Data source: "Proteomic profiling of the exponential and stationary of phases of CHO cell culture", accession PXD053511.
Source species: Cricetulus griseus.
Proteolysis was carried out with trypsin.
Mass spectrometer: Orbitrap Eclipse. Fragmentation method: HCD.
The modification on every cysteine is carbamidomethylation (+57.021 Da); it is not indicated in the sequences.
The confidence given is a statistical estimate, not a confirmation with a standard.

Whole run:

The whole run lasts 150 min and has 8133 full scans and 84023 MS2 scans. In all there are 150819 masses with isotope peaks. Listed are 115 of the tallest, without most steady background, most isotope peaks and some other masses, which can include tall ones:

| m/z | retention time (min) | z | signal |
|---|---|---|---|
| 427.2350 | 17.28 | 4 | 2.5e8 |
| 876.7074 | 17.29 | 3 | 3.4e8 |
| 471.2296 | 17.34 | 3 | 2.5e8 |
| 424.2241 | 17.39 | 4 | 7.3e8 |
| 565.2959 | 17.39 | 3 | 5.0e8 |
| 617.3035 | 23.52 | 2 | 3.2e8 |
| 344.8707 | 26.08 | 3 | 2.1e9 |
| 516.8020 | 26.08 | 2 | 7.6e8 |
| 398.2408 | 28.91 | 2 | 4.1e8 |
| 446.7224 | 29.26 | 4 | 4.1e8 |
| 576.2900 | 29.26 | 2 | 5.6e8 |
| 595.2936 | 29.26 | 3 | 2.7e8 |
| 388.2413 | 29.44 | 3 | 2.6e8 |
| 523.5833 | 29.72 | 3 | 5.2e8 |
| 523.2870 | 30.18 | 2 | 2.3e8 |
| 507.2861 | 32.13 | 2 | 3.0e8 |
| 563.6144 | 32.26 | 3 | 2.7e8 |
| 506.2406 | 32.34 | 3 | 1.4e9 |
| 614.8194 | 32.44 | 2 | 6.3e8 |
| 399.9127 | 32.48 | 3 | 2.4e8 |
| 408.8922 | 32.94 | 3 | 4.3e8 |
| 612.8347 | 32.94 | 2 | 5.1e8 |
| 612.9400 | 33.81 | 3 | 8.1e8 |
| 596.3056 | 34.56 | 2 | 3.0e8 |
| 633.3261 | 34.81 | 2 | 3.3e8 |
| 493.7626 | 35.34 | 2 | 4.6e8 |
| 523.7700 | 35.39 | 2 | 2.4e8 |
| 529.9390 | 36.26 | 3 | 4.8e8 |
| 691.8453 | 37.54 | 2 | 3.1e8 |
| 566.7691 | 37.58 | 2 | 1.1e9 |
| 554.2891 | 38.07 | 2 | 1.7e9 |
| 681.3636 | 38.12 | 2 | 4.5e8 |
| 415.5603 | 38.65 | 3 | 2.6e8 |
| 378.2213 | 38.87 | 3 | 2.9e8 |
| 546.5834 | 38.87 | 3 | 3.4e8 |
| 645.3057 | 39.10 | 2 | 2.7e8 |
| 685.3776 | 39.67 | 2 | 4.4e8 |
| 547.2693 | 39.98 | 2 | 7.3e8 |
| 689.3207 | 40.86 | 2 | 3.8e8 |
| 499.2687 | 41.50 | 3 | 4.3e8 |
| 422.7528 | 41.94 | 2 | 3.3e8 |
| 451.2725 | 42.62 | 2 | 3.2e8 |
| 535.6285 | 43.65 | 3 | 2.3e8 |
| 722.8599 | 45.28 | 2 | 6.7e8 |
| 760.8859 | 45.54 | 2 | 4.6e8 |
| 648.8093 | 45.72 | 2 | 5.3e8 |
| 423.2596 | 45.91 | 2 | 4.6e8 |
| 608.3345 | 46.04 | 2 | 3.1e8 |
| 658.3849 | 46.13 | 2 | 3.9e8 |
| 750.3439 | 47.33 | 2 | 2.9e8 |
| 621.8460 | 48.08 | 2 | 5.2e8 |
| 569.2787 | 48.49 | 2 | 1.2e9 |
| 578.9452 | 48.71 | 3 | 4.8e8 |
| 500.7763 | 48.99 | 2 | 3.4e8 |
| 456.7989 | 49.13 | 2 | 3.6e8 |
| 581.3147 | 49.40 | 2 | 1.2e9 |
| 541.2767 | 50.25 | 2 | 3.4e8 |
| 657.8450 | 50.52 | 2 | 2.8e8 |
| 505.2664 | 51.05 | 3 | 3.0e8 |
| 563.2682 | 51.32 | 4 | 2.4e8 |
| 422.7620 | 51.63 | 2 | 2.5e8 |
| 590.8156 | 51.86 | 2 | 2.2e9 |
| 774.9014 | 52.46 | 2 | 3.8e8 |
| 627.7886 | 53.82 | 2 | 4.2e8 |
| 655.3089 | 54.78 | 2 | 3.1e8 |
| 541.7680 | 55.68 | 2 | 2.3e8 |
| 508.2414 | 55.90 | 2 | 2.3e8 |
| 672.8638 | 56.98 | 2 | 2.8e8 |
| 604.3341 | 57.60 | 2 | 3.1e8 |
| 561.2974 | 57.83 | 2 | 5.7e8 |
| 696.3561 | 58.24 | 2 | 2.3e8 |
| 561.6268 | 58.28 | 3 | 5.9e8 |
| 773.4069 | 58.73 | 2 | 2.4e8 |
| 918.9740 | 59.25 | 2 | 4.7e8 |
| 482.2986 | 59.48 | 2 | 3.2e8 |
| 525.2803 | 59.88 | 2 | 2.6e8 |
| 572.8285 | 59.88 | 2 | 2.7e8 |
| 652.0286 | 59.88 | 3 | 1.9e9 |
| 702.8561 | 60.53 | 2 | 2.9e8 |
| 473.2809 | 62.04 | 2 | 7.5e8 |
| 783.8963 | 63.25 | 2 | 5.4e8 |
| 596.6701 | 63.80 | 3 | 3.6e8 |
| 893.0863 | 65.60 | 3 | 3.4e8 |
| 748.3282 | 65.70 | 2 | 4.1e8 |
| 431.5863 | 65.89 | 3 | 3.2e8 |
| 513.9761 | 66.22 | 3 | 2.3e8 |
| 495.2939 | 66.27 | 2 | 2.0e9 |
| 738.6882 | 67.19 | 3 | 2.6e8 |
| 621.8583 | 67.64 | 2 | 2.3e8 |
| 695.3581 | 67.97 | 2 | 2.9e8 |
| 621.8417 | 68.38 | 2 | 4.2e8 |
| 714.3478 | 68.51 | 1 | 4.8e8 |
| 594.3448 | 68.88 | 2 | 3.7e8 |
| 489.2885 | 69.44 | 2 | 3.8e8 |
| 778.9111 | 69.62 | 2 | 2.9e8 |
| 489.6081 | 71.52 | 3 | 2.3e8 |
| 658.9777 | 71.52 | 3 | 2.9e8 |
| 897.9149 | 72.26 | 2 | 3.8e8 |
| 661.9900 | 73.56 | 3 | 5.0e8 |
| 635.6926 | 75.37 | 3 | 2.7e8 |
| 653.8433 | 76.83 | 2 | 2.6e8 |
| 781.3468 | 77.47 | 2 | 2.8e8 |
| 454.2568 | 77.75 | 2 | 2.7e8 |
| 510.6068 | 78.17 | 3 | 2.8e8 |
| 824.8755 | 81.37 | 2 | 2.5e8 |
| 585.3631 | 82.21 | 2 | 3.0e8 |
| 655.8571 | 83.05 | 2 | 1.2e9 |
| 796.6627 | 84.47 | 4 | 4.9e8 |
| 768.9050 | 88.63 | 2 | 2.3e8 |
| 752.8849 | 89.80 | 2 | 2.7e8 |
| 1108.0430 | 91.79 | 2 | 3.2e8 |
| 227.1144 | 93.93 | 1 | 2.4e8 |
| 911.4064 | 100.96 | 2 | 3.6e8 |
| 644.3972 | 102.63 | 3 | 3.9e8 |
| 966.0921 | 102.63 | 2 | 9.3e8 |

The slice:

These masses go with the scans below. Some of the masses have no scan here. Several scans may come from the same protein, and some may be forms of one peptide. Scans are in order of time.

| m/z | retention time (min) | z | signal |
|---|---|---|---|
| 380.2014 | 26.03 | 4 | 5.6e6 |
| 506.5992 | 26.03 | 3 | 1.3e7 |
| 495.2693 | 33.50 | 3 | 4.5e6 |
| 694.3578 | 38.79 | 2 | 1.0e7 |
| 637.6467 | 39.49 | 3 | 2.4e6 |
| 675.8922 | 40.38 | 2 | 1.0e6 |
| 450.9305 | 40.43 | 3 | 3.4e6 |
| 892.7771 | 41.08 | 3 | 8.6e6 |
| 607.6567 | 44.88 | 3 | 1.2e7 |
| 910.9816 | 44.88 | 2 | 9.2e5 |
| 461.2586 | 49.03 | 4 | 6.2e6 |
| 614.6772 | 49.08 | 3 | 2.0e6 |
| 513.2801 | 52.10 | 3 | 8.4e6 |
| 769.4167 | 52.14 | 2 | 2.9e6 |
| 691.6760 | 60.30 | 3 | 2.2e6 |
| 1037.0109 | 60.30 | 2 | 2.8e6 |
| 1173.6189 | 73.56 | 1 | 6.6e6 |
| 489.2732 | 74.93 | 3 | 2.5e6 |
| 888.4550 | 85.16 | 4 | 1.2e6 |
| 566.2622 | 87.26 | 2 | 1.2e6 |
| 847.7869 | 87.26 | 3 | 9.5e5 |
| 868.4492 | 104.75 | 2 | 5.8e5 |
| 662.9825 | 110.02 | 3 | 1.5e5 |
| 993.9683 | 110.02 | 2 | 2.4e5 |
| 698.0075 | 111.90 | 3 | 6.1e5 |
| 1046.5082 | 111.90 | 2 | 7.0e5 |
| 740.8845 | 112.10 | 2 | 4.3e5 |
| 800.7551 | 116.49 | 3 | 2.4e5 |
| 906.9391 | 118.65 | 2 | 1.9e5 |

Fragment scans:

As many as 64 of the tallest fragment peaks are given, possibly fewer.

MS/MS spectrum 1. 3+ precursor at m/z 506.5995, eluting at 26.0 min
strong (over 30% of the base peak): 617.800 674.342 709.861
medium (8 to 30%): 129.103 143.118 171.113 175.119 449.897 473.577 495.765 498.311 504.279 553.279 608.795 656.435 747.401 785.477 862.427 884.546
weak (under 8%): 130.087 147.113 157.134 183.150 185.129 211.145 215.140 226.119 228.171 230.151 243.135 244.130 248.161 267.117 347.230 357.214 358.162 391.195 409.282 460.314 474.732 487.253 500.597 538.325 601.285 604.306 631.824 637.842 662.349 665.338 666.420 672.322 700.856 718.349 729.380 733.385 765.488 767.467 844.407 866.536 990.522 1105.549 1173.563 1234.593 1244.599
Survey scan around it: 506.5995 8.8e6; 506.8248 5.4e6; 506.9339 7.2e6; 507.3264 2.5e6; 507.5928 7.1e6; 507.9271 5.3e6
Proposed sequence: VALEDKDKDLTDR (confidence 0.99)
Source protein: Kinectin 1 (Ktn1, A0A8C2MDD5)
Annotated peaks: 674.342 [y11^2], 709.861 [y12^2], 617.800 [y10^2], 553.279 [y9^2], 143.118 [a2], 171.113 [b2], 608.795 [y10-18^2], 504.279 [y4], 495.765 [y8^2], 862.427 [y7], 449.897 [y11^3], 175.119 [y1], 473.577 [y12^3], 747.401 [y6], 665.338 [y11-18^2], 391.195 [y3], 700.856 [y12-18^2], 157.134 [AL-28 internal], 215.140 [LT internal], 1105.549 [y9], 185.129 [AL internal], 244.130 [y4-17^2], 243.135 [LE internal], 990.522 [y8], 500.597 [precursor-18^3], 487.253 [y4-17], 1234.593 [y10], 358.162 [LED internal]
Apparently also in the isolation window: KVEPVLVTK (2+), giving 147.113 [y1], 228.171 [b2], 248.161 [y2], 347.230 [y3], 357.214 [b3], 460.314 [y4], 656.435 [y6], 666.420 [b6], 765.488 [b7], 785.477 [y7], 866.536 [b8], 884.546 [y8]

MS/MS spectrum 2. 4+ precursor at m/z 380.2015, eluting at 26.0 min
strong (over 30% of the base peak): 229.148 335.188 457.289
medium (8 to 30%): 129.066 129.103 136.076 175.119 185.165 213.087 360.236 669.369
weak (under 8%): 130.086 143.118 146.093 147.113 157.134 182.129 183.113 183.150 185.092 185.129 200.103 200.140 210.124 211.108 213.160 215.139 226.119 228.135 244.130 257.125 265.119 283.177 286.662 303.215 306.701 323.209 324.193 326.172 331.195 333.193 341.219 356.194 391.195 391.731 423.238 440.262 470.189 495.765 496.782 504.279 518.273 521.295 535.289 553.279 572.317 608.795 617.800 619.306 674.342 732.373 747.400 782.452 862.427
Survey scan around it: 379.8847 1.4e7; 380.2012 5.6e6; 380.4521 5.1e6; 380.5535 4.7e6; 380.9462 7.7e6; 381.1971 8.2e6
Same neutral mass as scan 1, in a different charge state and at about the same time. The peaks in common include that scan's y3, y4, y6, y7, y8^2, y9^2, y10^2 and y11^2.
Proposed sequence: VALEDKDKDLTDR (confidence 0.90)
Source protein: Kinectin 1 (Ktn1, A0A8C2MDD5)
Annotated peaks: 175.119 [y1], 608.795 [y10-18^2], 617.800 [y10^2], 504.279 [y4], 619.306 [y5], 862.427 [y7], 391.195 [y3], 553.279 [y9^2], 495.765 [y8^2], 747.400 [y6], 244.130 [y4-17^2], 143.118 [a2], 674.342 [y11^2]
Apparently also in the isolation window: GAQVLPDPGKR (3+), giving 129.066 [b2], 257.125 [b3], 303.215 [y2], 356.194 [b4], 360.236 [y3], 457.289 [y4], 572.317 [y5], 669.369 [y6], 782.452 [y7]

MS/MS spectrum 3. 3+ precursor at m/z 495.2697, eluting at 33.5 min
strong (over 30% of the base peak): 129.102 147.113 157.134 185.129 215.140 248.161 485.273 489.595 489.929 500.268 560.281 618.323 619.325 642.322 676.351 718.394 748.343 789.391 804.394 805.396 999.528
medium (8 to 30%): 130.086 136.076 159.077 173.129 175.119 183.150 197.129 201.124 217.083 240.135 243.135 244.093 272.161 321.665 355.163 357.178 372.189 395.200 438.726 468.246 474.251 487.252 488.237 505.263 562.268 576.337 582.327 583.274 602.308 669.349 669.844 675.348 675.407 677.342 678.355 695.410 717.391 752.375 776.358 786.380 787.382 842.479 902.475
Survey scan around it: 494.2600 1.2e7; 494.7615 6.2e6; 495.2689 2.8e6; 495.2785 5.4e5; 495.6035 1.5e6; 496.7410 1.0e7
Proposed sequence: KQDIPLFHQETK (confidence 0.99)
Source protein: Kinectin 1 (Ktn1, A0A8C2MDD5)
Annotated peaks: 129.102 [y1-18], 500.268 [y8^2], 642.322 [y5], 999.528 [y8], 789.391 [y6], 485.273 [b4], 248.161 [y2], 489.929 [precursor-17^3 13C], 489.595 [precursor-17^3], 147.113 [y1], 468.246 [b4-17], 321.665 [y5^2], 695.410 [b6], 244.093 [QD internal], 505.263 [y4], 669.844 [y11-17^2], 130.086 [y1-17], 395.200 [y6^2], 357.178 [QDI internal], 842.479 [b7], 902.475 [y7], 669.349 [b11^2], 240.135 [b2-17], 752.375 [PLFHQE internal], 488.237 [y4-17], 678.355 [y11^2], 582.327 [b5], 487.252 [y4-18], 372.189 [b3], 355.163 [b3-17]

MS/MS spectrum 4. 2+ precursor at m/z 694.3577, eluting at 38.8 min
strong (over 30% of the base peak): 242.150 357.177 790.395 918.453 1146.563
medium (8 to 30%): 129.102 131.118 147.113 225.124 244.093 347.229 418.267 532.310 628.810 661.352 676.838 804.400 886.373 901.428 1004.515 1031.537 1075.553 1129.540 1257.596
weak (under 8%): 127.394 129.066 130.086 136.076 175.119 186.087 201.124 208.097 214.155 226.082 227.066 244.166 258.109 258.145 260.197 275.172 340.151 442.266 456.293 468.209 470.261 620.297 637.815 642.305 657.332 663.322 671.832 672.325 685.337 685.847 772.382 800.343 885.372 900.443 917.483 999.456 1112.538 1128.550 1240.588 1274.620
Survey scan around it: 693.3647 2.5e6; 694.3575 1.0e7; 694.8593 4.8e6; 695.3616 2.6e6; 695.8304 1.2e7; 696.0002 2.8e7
Proposed sequence: IQDLQEENASLK (confidence 0.99)
Source protein: Kinectin 1 (Ktn1, A0A8C2MDD5)
Annotated peaks: 1146.563 [y10], 357.177 [b3], 242.150 [b2], 918.453 [y8], 790.395 [y7], 1031.537 [y9], 628.810 [y11-18^2], 901.428 [y8-17], 244.093 [QD internal], 661.352 [y6], 225.124 [b2-17], 532.310 [y5], 1257.596 [y11-17], 347.229 [y3], 147.113 [y1], 129.102 [y1-18], 1129.540 [y10-17], 418.267 [y4], 340.151 [b3-17], 685.847 [precursor-17^2], 637.815 [y11^2], 900.443 [y8-18], 470.261 [b4], 1274.620 [y11], 130.086 [y1-17], 260.197 [y2], 1128.550 [y10-18], 186.087 [NA internal], 442.266 [a4], 772.382 [y7-18], 258.109 [QE internal], 201.124 [SL internal], 214.155 [a2]

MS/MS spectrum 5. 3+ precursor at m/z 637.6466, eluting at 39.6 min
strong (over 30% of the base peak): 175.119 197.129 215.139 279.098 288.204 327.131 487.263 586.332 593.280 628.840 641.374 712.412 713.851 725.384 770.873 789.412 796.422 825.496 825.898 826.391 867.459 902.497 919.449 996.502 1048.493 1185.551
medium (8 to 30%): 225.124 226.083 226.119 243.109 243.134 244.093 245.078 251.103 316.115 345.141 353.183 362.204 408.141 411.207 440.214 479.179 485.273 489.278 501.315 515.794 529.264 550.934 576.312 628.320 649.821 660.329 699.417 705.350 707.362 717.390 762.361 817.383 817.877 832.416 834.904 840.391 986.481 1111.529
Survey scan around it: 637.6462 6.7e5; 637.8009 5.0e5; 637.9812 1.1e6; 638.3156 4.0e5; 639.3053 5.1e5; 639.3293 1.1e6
Proposed sequence: EIQNGAIHESDSENVLR (confidence 0.99)
Source protein: Kinectin 1 (Ktn1, A0A8C2MDD5)
Annotated peaks: 826.391 [y15-17^2], 215.139 [a2], 770.873 [y14^2], 593.280 [y10^2], 288.204 [y2], 1048.493 [y9], 713.851 [y13^2], 1185.551 [y10], 919.449 [y8], 175.119 [y1], 825.898 [y15-18^2], 834.904 [y15^2], 762.361 [y14-17^2], 501.315 [y4], 353.183 [b3-18], 717.390 [y6], 244.093 [EN internal], 649.821 [y11^2], 225.124 [b2-18], 243.109 [QN internal], 832.416 [y7], 243.134 [b2], 226.083 [EN-18 internal]

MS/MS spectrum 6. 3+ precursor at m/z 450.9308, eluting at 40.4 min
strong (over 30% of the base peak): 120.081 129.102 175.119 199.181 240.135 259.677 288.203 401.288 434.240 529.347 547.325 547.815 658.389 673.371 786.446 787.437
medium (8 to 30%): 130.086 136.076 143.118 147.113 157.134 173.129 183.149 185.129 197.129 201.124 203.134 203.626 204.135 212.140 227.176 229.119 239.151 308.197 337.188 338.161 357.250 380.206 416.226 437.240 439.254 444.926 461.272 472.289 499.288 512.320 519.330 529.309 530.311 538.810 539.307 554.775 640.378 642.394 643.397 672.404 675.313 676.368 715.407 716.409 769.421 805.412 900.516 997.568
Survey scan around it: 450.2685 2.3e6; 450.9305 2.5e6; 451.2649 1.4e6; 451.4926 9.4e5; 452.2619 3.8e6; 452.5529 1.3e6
Proposed sequence: QKPPLEEQIIR (confidence 0.99)
Source protein: Kinectin 1 (Ktn1, A0A8C2MDD5)
Annotated peaks: 787.437 [y6], 547.815 [y9^2], 658.389 [y5], 529.347 [y4], 175.119 [y1], 401.288 [y3], 288.203 [y2], 199.181 [II-28 internal], 434.240 [b4-17], 547.325 [b5-17], 120.081 [b2-18^2], 240.135 [b2-17], 997.568 [y8], 512.320 [y4-17], 769.421 [y6-18], 676.368 [b6-17], 239.151 [b2-18], 499.288 [y8^2], 337.188 [b3-17], 444.926 [precursor-18^3], 437.240 [PPLE internal], 308.197 [PPL internal], 640.378 [y5-18], 227.176 [II internal], 900.516 [y7], 539.307 [y9-17^2], 538.810 [y9-18^2], 805.412 [b7-17]

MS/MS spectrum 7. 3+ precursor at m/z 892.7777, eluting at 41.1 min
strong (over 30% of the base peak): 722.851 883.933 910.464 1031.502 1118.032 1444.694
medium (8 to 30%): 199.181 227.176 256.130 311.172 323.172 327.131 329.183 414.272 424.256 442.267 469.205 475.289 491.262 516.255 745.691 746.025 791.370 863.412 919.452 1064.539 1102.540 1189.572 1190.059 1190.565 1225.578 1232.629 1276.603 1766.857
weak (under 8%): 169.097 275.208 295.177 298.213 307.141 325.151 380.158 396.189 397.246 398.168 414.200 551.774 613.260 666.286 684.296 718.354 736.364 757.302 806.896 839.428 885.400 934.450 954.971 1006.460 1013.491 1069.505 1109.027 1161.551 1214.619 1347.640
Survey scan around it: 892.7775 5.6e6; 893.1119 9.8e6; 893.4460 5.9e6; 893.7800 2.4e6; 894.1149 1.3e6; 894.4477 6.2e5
Proposed sequence: SSTPRAPAAPAGPAAVPSEGSGGSTPGWR (confidence 0.60)
Source protein: Major centromere autoantigen B (I79_005020, G3H425), if the peptide is right
Annotated peaks: 1444.694 [y15], 722.851 [y15^2], 919.452 [y20^2], 806.896 [y17^2], 954.971 [y21^2]

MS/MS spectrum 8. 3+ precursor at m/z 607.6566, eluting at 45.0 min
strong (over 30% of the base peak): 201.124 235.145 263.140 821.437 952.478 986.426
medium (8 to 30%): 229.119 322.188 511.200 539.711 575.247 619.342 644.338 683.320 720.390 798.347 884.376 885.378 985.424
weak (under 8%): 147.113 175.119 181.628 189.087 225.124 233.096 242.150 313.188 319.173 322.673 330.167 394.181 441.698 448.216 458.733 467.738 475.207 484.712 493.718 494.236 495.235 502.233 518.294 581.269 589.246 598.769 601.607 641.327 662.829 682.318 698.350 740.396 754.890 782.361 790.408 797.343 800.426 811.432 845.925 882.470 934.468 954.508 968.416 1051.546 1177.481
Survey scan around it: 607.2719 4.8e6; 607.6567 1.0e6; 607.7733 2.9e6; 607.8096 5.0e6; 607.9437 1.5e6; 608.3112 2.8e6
Proposed sequence: LQALANEQAAAVHEVEK (confidence 0.90)
Source protein: Kinectin 1 (Ktn1, A0A8C2MDD5)
Annotated peaks: 242.150 [b2], 790.408 [y15^2], 882.470 [y8], 313.188 [b3], 698.350 [y13^2], 811.432 [y7], 641.327 [y5], 225.124 [b2-17], 147.113 [y1], 754.890 [y14^2], 845.925 [y16-17^2], 740.396 [b7], 662.829 [y12^2]
Apparently also in the isolation window: DITSDTSGDFR (2+), giving 175.119 [y1], 229.119 [b2], 322.188 [y2], 330.167 [b3], 494.236 [y4], 581.269 [y5], 682.318 [y6], 797.343 [y7], 884.376 [y8], 985.424 [y9]

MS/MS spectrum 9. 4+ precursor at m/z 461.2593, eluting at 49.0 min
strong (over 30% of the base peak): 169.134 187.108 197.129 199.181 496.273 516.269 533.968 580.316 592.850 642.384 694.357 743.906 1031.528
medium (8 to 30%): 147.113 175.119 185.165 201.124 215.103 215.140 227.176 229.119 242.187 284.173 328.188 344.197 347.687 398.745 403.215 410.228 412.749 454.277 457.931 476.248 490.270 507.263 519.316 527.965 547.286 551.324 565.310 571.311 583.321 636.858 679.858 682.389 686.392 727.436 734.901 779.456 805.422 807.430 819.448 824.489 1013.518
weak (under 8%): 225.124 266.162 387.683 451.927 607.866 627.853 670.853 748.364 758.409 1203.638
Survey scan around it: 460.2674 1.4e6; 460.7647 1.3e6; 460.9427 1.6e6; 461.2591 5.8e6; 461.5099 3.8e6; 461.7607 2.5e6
Proposed sequence: EIIDVIKPDHVEGIHK (confidence 0.99)
Source protein: Kinectin 1 (Ktn1, A0A8C2MDD5)
Annotated peaks: 496.273 [y13^3], 516.269 [y9^2], 743.906 [y13^2], 1031.528 [y9], 580.316 [y10^2], 533.968 [y14^3], 636.858 [y11^2], 583.321 [y5], 215.140 [a2], 507.263 [y9-18^2], 686.392 [y12^2], 682.389 [y6], 328.188 [IDV internal], 571.311 [y10-18^2], 147.113 [y1], 457.931 [y12^3], 565.310 [y5-18], 284.173 [y2], 454.277 [y4], 1013.518 [y9-18], 734.901 [y13-18^2], 410.228 [y7^2], 819.448 [y7], 627.853 [y11-18^2], 225.124 [b2-18], 266.162 [y2-18]

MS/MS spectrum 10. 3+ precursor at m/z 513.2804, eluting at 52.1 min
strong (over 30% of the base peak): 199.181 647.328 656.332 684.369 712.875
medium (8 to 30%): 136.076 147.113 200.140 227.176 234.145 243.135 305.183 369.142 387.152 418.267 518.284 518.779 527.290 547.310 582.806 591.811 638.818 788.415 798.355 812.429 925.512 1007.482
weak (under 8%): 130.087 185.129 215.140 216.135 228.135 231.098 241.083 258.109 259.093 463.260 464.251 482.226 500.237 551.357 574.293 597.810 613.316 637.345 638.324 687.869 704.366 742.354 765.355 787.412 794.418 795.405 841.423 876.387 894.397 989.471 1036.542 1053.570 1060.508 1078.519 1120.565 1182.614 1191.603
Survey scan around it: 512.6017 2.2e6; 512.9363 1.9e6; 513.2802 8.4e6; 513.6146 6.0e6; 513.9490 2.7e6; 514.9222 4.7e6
Proposed sequence: LLEEQLQHEIASK (confidence 0.99)
Source protein: Kinectin 1 (Ktn1, A0A8C2MDD5)
Annotated peaks: 656.332 [y11^2], 199.181 [a2], 647.328 [y11-18^2], 712.875 [y12^2], 684.369 [y6], 227.176 [b2], 234.145 [y2], 591.811 [y10^2], 305.183 [y3], 925.512 [y8], 812.429 [y7], 582.806 [y10-18^2], 369.142 [EEQ-18 internal], 518.779 [y9-17^2], 147.113 [y1], 418.267 [y4], 547.310 [y5], 387.152 [EEQ internal], 527.290 [y9^2], 518.284 [y9-18^2], 243.135 [LE internal], 241.083 [EE-18 internal], 795.405 [y7-17], 215.140 [LE-28 internal], 1053.570 [y9], 130.087 [y1-17], 613.316 [b5], 216.135 [y2-18], 231.098 [EE-28 internal], 500.237 [LEEQ internal], 259.093 [EE internal], 258.109 [EQ internal], 794.418 [y7-18], 463.260 [y8^2], 704.366 [y12-17^2], 1182.614 [y10], 1120.565 [b9], 185.129 [IA internal], 1036.542 [y9-17]

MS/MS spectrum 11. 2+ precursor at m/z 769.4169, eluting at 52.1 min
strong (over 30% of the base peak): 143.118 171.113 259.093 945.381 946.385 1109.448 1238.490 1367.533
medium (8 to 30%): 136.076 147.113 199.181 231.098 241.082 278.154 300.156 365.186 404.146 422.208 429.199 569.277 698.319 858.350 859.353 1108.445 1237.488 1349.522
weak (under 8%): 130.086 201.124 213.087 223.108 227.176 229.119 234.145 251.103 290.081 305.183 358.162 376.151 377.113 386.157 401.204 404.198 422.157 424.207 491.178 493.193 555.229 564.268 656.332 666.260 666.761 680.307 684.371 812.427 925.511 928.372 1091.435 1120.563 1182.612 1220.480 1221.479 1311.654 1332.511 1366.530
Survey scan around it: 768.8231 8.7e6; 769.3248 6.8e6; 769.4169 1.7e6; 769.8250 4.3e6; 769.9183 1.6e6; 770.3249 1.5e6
Same neutral mass as scan 10, in a different charge state and at about the same time. Recurring here: scan 10's y1, y2, y3, y6, y7, y8, y10 and y11^2.
Proposed sequence: LLEEQLQHEIASK (confidence 0.90)
Source protein: Kinectin 1 (Ktn1, A0A8C2MDD5)
Annotated peaks: 147.113 [y1], 199.181 [a2], 305.183 [y3], 227.176 [b2], 684.371 [y6], 234.145 [y2], 656.332 [y11^2], 130.086 [y1-17], 1311.654 [y11], 925.511 [y8], 1182.612 [y10], 1120.563 [b9], 812.427 [y7]

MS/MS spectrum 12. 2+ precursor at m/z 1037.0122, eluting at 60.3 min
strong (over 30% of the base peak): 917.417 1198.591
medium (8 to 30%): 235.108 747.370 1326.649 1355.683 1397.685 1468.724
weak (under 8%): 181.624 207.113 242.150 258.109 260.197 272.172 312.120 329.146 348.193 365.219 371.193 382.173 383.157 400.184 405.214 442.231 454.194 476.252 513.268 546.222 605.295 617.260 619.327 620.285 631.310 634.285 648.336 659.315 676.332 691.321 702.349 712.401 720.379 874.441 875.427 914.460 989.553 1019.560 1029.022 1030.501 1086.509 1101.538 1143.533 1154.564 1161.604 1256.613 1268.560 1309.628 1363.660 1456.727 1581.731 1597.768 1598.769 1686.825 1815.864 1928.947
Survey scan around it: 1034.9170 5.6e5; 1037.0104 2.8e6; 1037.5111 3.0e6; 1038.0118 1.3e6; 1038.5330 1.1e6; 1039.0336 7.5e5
Proposed sequence: AYLQEAAQPALPEACSTPR (confidence 0.99)
Source protein: Kinectin 1 (Ktn1, A0A8C2MDD5)
Annotated peaks: 1198.591 [y11], 917.417 [y8], 1397.685 [y13], 1326.649 [y12], 235.108 [b2], 1468.724 [y14], 747.370 [b7], 676.332 [b6], 242.150 [LQ internal], 1030.501 [y9], 605.295 [b5], 1309.628 [y12-17], 329.146 [QEA internal], 691.321 [y6], 1598.769 [y15 13C], 348.193 [b3], 258.109 [QE internal], 1597.768 [y15], 875.427 [b8], 272.172 [y2], 1101.538 [y10], 371.193 [LQE internal], 207.113 [a2], 476.252 [b4], 400.184 [QEAA internal], 442.231 [LQEA internal], 648.336 [a6], 620.285 [y5], 405.214 [YLQ internal]

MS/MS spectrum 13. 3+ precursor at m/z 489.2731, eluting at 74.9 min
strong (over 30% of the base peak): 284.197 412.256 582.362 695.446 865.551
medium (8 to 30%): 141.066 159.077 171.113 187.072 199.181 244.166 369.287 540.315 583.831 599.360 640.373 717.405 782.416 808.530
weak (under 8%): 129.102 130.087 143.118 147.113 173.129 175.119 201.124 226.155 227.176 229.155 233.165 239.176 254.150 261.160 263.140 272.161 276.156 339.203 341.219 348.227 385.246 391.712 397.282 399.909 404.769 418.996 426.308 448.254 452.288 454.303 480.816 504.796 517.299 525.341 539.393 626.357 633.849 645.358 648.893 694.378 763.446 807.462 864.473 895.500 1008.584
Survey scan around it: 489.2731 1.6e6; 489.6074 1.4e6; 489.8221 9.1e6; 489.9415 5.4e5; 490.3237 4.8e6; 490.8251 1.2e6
Proposed sequence: GELSALLHQLQEK (confidence 0.99)
Source protein: Kinectin 1 (Ktn1, A0A8C2MDD5)
Annotated peaks: 583.831 [y10^2], 640.373 [y11^2], 782.416 [y6], 159.077 [a2], 187.072 [b2], 540.315 [y9^2], 272.161 [a3], 895.500 [y7], 645.358 [y5], 391.712 [y6^2], 448.254 [y7^2], 504.796 [y8^2], 147.113 [y1], 129.102 [y1-18], 517.299 [y4], 385.246 [LSAL internal], 1008.584 [y8], 276.156 [y2], 130.087 [y1-17]
Apparently also in the isolation window: LGLLGLPAPK (2+), giving 171.113 [b2], 244.166 [y2], 284.197 [b3], 397.282 [b4], 412.256 [y4], 454.303 [b5], 525.341 [y5], 582.362 [y6], 695.446 [y7], 808.530 [y8], 865.551 [y9]

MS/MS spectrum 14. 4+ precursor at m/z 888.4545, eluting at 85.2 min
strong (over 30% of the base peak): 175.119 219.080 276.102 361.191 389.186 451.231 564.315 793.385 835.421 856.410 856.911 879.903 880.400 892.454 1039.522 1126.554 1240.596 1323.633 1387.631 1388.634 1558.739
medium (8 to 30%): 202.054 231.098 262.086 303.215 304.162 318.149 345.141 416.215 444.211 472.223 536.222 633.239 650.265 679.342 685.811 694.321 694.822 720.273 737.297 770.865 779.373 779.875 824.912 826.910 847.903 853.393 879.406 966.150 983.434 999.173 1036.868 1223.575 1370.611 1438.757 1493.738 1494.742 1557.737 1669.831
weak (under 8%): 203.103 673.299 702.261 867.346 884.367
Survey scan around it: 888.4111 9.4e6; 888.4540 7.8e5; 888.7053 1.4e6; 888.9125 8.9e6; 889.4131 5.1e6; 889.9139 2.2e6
Proposed sequence: TENVLVDEPLIHASSYIPPMDNANSNLVVDKR (confidence 0.60)
Source protein: Kinectin 1 (Ktn1, A0A8C2MDD5), if the peptide is right
Annotated peaks: 835.421 [y15^2], 175.119 [y1], 345.141 [b3], 231.098 [b2], 303.215 [y2], 1669.831 [y15], 444.211 [b4], 826.910 [y15-17^2], 416.215 [a4], 203.103 [a2]

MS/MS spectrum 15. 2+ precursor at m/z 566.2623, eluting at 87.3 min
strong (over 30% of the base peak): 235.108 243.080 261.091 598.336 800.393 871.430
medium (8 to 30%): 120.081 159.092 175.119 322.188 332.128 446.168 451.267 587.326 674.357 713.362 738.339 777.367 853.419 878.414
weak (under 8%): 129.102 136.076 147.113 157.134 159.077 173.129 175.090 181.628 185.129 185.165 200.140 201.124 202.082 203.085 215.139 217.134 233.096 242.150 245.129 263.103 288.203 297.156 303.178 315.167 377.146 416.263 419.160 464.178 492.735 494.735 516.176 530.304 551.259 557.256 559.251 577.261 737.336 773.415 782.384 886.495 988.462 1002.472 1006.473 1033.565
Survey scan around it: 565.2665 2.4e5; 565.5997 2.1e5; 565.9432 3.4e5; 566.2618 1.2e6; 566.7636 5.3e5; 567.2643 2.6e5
Proposed sequence: (ac)-SMASDFYLR (confidence 0.99)
Source protein: Protein mago nashi homolog 2 isoform X1 (Magohb, A0A8C2MEL4)
Annotated peaks: 800.393 [y6], 871.430 [y7], 243.080 [b2-18], 598.336 [y4], 235.108 [DF-28 internal], 261.091 [b2], 713.362 [y5], 175.119 [y1], 332.128 [b3], 120.081 [immonium F], 451.267 [y3], 853.419 [y7-18], 288.203 [y2], 175.090 [MA-28 internal], 263.103 [DF internal], 203.085 [MA internal], 136.076 [immonium Y], 492.735 [y8-18^2], 1002.472 [y8], 782.384 [y6-18], 419.160 [b4], 557.256 [precursor-18^2], 233.096 [a2], 516.176 [b5-18], 159.077 [AS internal]

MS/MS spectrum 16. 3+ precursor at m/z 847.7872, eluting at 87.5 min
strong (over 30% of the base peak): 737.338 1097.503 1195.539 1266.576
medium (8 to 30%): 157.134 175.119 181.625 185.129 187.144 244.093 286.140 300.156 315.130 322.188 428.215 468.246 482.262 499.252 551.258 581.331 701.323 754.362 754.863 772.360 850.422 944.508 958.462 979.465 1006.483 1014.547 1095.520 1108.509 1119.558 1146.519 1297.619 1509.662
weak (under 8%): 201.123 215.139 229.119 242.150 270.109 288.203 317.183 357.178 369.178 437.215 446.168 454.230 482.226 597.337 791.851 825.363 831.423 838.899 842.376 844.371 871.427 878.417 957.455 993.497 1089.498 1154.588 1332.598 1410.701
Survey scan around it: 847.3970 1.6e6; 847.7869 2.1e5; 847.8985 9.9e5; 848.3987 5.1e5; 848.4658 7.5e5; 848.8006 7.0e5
Proposed sequence: VSKEESLQIQVQDILEQNEALK (confidence 0.60)
Source protein: Kinectin 1 (Ktn1, A0A8C2MDD5), if the peptide is right
Annotated peaks: 944.508 [y8], 1014.547 [b9], 831.423 [y7], 1154.588 [y10-18]
Apparently also in the isolation window: ALDQASEEIWNDFR (2+), giving 175.119 [y1], 185.129 [b2], 300.156 [b3], 322.188 [y2], 428.215 [b4], 437.215 [y3], 499.252 [b5], 551.258 [y4], 737.338 [y5], 844.371 [b8], 850.422 [y6], 957.455 [b9], 979.465 [y7], 1108.509 [y8], 1195.539 [y9], 1266.576 [y10], 1509.662 [y12]

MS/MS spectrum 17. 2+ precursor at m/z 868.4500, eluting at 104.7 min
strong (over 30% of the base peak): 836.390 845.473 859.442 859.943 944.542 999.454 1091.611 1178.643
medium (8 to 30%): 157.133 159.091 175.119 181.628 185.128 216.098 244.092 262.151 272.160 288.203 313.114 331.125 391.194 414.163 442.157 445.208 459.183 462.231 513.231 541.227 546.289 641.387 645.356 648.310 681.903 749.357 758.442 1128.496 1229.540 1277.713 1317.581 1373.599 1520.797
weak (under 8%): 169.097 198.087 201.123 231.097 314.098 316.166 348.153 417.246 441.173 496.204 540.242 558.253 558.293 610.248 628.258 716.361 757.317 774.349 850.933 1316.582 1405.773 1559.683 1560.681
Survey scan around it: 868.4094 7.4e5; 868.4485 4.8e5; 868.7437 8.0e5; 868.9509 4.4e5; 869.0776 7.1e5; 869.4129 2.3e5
Proposed sequence: QSDQVSFVSLVEELR (confidence 0.99)
Source protein: Kinectin 1 (Ktn1, A0A8C2MDD5)
Annotated peaks: 1178.643 [y10], 859.943 [precursor-18^2 13C], 845.473 [y7], 859.442 [precursor-18^2], 944.542 [y8], 1091.611 [y9], 175.119 [y1], 442.157 [b4-17], 1277.713 [y11], 331.125 [b3], 541.227 [b5-17], 546.289 [y4], 459.183 [b4], 216.098 [b2], 244.092 [DQ internal], 288.203 [y2], 758.442 [y6], 645.356 [y5], 1520.797 [y13], 313.114 [b3-18], 441.173 [b4-18], 1405.773 [y12], 558.253 [b5], 314.098 [b3-17], 417.246 [y3], 198.087 [b2-18], 540.242 [b5-18], 628.258 [b6-17], 201.123 [SL internal], 774.349 [b7-18]
Apparently also in the isolation window: ALSPAFELSQWGSTEYSTWAESR (3+), giving 185.128 [b2], 262.151 [y2], 272.160 [b3], 391.194 [y3], 462.231 [y4], 648.310 [y5], 716.361 [b7], 749.357 [y6], 836.390 [y7], 999.454 [y8], 1128.496 [y9], 1229.540 [y10], 1316.582 [y11], 1373.599 [y12], 1559.683 [y13]

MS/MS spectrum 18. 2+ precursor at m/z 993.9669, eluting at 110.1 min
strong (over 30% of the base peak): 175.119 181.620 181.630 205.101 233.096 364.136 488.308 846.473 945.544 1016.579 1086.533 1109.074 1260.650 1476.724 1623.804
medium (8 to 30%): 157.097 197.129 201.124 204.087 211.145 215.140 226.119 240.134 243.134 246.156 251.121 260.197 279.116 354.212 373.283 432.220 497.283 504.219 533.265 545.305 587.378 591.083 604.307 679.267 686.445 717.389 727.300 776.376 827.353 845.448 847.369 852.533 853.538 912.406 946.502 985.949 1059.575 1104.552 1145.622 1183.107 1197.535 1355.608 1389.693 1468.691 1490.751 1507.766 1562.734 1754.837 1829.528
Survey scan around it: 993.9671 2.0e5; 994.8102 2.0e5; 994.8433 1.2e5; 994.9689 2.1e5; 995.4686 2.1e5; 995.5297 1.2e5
Proposed sequence: TMMFSEDEAVCVVDLLK (confidence 0.99)
Source protein: Kinectin 1 (Ktn1, A0A8C2MDD5)
Annotated peaks: 233.096 [b2], 1476.724 [y13], 846.473 [y7], 205.101 [a2], 364.136 [b3], 488.308 [y4], 1623.804 [y14], 1016.579 [y9], 1260.650 [y11], 945.544 [y8], 1389.693 [y12], 1145.622 [y10], 587.378 [y5], 251.121 [MF-28 internal], 1754.837 [y15], 260.197 [y2], 373.283 [y3], 279.116 [MF internal], 686.445 [y6]

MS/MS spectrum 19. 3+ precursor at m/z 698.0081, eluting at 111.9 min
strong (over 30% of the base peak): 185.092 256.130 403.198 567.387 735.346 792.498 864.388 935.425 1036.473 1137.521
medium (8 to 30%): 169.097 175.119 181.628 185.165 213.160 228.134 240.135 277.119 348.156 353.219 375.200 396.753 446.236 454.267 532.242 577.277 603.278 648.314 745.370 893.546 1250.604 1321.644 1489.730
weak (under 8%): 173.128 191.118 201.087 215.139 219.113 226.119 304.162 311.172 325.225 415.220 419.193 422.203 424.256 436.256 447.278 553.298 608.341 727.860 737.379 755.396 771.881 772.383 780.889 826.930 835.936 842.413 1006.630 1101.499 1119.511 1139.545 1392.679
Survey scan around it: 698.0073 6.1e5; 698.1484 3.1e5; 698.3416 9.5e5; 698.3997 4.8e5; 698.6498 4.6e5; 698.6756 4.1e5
Proposed sequence: (ac)-AAAFEAPAALTTAESAMAAER (confidence 0.99)
Source protein: Probable ATP-dependent RNA helicase DDX20 (Ddx20, A0A8C2QHV1)
Annotated peaks: 256.130 [b3], 185.092 [b2], 1137.521 [y11], 864.388 [y8], 735.346 [y7], 1036.473 [y10], 403.198 [b4], 935.425 [y9], 577.277 [y5], 532.242 [b5], 240.135 [APA internal], 745.370 [y15^2], 1250.604 [y12], 446.236 [y4], 648.314 [y6], 277.119 [FE internal], 175.119 [y1], 375.200 [y3], 348.156 [AFE internal], 353.219 [PAAL internal], 228.134 [a3], 603.278 [b6], 169.097 [AP internal], 454.267 [PAALT internal], 1489.730 [y15], 1321.644 [y13], 311.172 [APAA internal], 780.889 [y16^2], 219.113 [AF internal], 419.193 [AAFE internal], 1392.679 [y14], 191.118 [AF-28 internal], 772.383 [y16-17^2], 304.162 [y2], 215.139 [LT internal], 201.087 [EA internal], 771.881 [y16-18^2], 1119.511 [y11-18], 842.413 [b9]
Apparently also in the isolation window: VLVDSLVEDDRTLQSLLTPQPPLLK (4+), giving 213.160 [b2], 567.387 [y5], 792.498 [y7], 893.546 [y8], 1006.630 [y9]

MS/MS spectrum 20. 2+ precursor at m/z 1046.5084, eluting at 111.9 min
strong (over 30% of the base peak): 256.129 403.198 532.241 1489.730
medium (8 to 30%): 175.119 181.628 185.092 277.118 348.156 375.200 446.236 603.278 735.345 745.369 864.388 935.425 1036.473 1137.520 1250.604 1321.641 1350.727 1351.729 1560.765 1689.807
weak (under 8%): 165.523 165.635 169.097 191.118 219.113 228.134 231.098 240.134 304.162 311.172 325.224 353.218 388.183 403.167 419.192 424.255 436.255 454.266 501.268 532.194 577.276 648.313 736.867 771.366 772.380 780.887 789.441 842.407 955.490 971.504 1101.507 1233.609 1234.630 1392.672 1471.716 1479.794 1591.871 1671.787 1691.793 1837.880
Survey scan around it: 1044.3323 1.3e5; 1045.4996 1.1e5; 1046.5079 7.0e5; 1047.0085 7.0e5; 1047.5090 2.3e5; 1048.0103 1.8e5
Same neutral mass as scan 19, at another charge and at about the same time. Recurring here: scan 19's y10, y11, y12, y13, y14, y15, y15^2 and y16^2.
Proposed sequence: (ac)-AAAFEAPAALTTAESAMAAER (confidence 0.99)
Source protein: Probable ATP-dependent RNA helicase DDX20 (Ddx20, A0A8C2QHV1)
Annotated peaks: 1489.730 [y15], 256.129 [b3], 532.241 [b5], 403.198 [b4], 1137.520 [y11], 603.278 [b6], 277.118 [FE internal], 348.156 [AFE internal], 185.092 [b2], 175.119 [y1], 1250.604 [y12], 1560.765 [y16], 935.425 [y9], 1036.473 [y10], 864.388 [y8], 735.345 [y7], 375.200 [y3], 745.369 [y15^2], 446.236 [y4], 1321.641 [y13], 1689.807 [y17], 419.192 [AAFE internal], 240.134 [APA internal], 577.276 [y5], 1392.672 [y14], 228.134 [a3], 648.313 [y6], 353.218 [PAAL internal], 304.162 [y2], 842.407 [b9], 454.266 [PAALT internal], 1471.716 [y15-18], 780.887 [y16^2], 955.490 [b10], 219.113 [AF internal], 772.380 [y16-17^2], 771.366 [b8], 169.097 [AP internal], 1671.787 [y17-18], 311.172 [APAA internal], 403.167 [MAAE internal], 191.118 [AF-28 internal]
Apparently also in the isolation window: TSQAILQPVLAAEDFTIFK (2+), giving 388.183 [b4], 501.268 [b5], 1350.727 [y12], 1591.871 [y14]

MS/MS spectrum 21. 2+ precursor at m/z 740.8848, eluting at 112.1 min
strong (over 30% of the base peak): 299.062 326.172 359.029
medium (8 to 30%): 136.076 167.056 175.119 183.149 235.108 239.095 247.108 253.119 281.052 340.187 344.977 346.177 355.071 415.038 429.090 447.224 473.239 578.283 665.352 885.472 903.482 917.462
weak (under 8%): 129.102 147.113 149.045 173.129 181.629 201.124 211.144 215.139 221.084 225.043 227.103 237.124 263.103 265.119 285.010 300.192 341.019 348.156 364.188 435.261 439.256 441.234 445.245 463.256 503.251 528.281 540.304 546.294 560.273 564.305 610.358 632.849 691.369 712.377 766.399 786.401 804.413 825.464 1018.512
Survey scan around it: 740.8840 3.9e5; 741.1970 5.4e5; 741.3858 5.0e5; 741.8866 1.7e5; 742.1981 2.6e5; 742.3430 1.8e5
Proposed sequence: YTVVTPELPIDFS (confidence 0.99)
Source protein: Transmembrane protein 135 (Tmem135, A0A8C2MY36)
Annotated peaks: 326.172 [PID internal], 578.283 [y5], 665.352 [PELPID internal], 346.177 [b3-18], 235.108 [y2-18], 253.119 [y2], 340.187 [PEL internal], 903.482 [b8], 917.462 [y8], 247.108 [b2-18], 136.076 [immonium Y], 885.472 [b8-18], 473.239 [PIDF internal], 546.294 [b5-18], 564.305 [b5], 364.188 [b3], 445.245 [b4-18], 560.273 [y5-18], 441.234 [TPEL internal], 265.119 [b2], 463.256 [b4], 300.192 [TVV internal], 691.369 [y6], 435.261 [a4], 439.256 [LPID internal], 237.124 [a2], 1018.512 [y9]

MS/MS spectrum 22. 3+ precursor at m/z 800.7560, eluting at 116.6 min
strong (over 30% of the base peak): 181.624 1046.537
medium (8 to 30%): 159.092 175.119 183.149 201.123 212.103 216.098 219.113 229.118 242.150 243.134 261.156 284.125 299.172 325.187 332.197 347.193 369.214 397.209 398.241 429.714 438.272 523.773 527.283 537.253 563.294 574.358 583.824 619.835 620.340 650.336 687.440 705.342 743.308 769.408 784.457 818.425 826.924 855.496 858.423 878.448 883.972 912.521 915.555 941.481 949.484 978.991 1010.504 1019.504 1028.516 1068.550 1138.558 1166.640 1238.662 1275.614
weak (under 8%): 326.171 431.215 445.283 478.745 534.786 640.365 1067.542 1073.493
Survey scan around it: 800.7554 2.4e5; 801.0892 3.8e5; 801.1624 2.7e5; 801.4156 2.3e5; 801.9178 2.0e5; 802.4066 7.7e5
Proposed sequence: FALLPVGWLQDENVLEEATQK (confidence 0.90)
Source protein: Tyrosine-protein phosphatase non-receptor type (Ptpn21, G3HBF6)
Annotated peaks: 818.425 [y7], 332.197 [b3], 219.113 [b2], 705.342 [y6], 1275.614 [y11], 159.092 [immonium W], 445.283 [b4]

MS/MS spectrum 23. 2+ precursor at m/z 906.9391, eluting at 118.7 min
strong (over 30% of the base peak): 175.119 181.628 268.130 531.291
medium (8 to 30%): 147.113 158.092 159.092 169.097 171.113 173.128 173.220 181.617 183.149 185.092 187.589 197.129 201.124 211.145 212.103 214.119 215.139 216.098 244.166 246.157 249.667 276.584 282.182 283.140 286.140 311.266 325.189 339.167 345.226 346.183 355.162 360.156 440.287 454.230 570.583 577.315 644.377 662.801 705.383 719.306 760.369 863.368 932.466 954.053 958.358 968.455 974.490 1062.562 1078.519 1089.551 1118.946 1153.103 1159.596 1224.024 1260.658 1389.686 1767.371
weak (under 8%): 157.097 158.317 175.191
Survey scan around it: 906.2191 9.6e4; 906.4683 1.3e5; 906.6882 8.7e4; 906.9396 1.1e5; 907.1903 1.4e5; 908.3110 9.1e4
Proposed sequence: unidentified

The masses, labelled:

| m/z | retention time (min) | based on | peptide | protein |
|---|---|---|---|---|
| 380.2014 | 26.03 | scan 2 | VALEDKDKDLTDR | Ktn1 |
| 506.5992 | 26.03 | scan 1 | VALEDKDKDLTDR | Ktn1 |
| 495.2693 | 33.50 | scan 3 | KQDIPLFHQETK | Ktn1 |
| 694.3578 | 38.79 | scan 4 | IQDLQEENASLK | Ktn1 |
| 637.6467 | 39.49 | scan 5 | EIQNGAIHESDSENVLR | Ktn1 |
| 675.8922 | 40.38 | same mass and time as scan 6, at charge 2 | QKPPLEEQIIR | Ktn1 |
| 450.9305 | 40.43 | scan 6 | QKPPLEEQIIR | Ktn1 |
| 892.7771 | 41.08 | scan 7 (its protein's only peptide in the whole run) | SSTPRAPAAPAGPAAVPSEGSGGSTPGWR (uncertain) | Major centromere autoantigen B (G3H425), if the peptide is right (rests on one peptide) |
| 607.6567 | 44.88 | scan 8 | LQALANEQAAAVHEVEK | Ktn1 |
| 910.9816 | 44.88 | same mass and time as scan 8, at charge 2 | LQALANEQAAAVHEVEK | Ktn1 |
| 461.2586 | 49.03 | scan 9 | EIIDVIKPDHVEGIHK | Ktn1 |
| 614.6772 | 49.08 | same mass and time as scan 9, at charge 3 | EIIDVIKPDHVEGIHK | Ktn1 |
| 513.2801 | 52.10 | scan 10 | LLEEQLQHEIASK | Ktn1 |
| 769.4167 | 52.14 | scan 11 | LLEEQLQHEIASK | Ktn1 |
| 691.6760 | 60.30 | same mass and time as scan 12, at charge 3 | AYLQEAAQPALPEACSTPR | Ktn1 |
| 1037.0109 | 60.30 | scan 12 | AYLQEAAQPALPEACSTPR | Ktn1 |
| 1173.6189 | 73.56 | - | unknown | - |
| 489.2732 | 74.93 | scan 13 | GELSALLHQLQEK | Ktn1 |
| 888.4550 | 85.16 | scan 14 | TENVLVDEPLIHASSYIPPMDNANSNLVVDKR (uncertain) | Ktn1, if the peptide is right |
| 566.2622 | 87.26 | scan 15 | (ac)-SMASDFYLR | Magohb |
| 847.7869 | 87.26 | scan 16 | VSKEESLQIQVQDILEQNEALK (uncertain) | Ktn1, if the peptide is right |
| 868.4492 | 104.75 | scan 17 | QSDQVSFVSLVEELR | Ktn1 |
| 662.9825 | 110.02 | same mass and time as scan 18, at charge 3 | TMMFSEDEAVCVVDLLK | Ktn1 |
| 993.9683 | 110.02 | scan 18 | TMMFSEDEAVCVVDLLK | Ktn1 |
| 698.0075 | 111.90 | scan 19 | (ac)-AAAFEAPAALTTAESAMAAER | Ddx20 |
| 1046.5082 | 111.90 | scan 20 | (ac)-AAAFEAPAALTTAESAMAAER | Ddx20 |
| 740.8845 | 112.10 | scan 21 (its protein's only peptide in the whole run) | YTVVTPELPIDFS | Tmem135 (rests on one peptide) |
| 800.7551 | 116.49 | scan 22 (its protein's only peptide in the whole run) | FALLPVGWLQDENVLEEATQK | Ptpn21 (rests on one peptide) |
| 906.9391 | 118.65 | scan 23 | unknown | - |

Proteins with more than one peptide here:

- Scans 1, 2, 3, 4, 5, 6, 8, 9, 10, 11, 12, 13, 17 and 18: 12 peptides of Kinectin 1 (Ktn1, A0A8C2MDD5). These scans cover residues 66-82, 121-131, 190-201, 250-265, 293-309, 325-337, 654-670, 684-696, 786-800, 881-893 and 897-927 of its 1350 residues. Scans 14 and 16 may belong here too.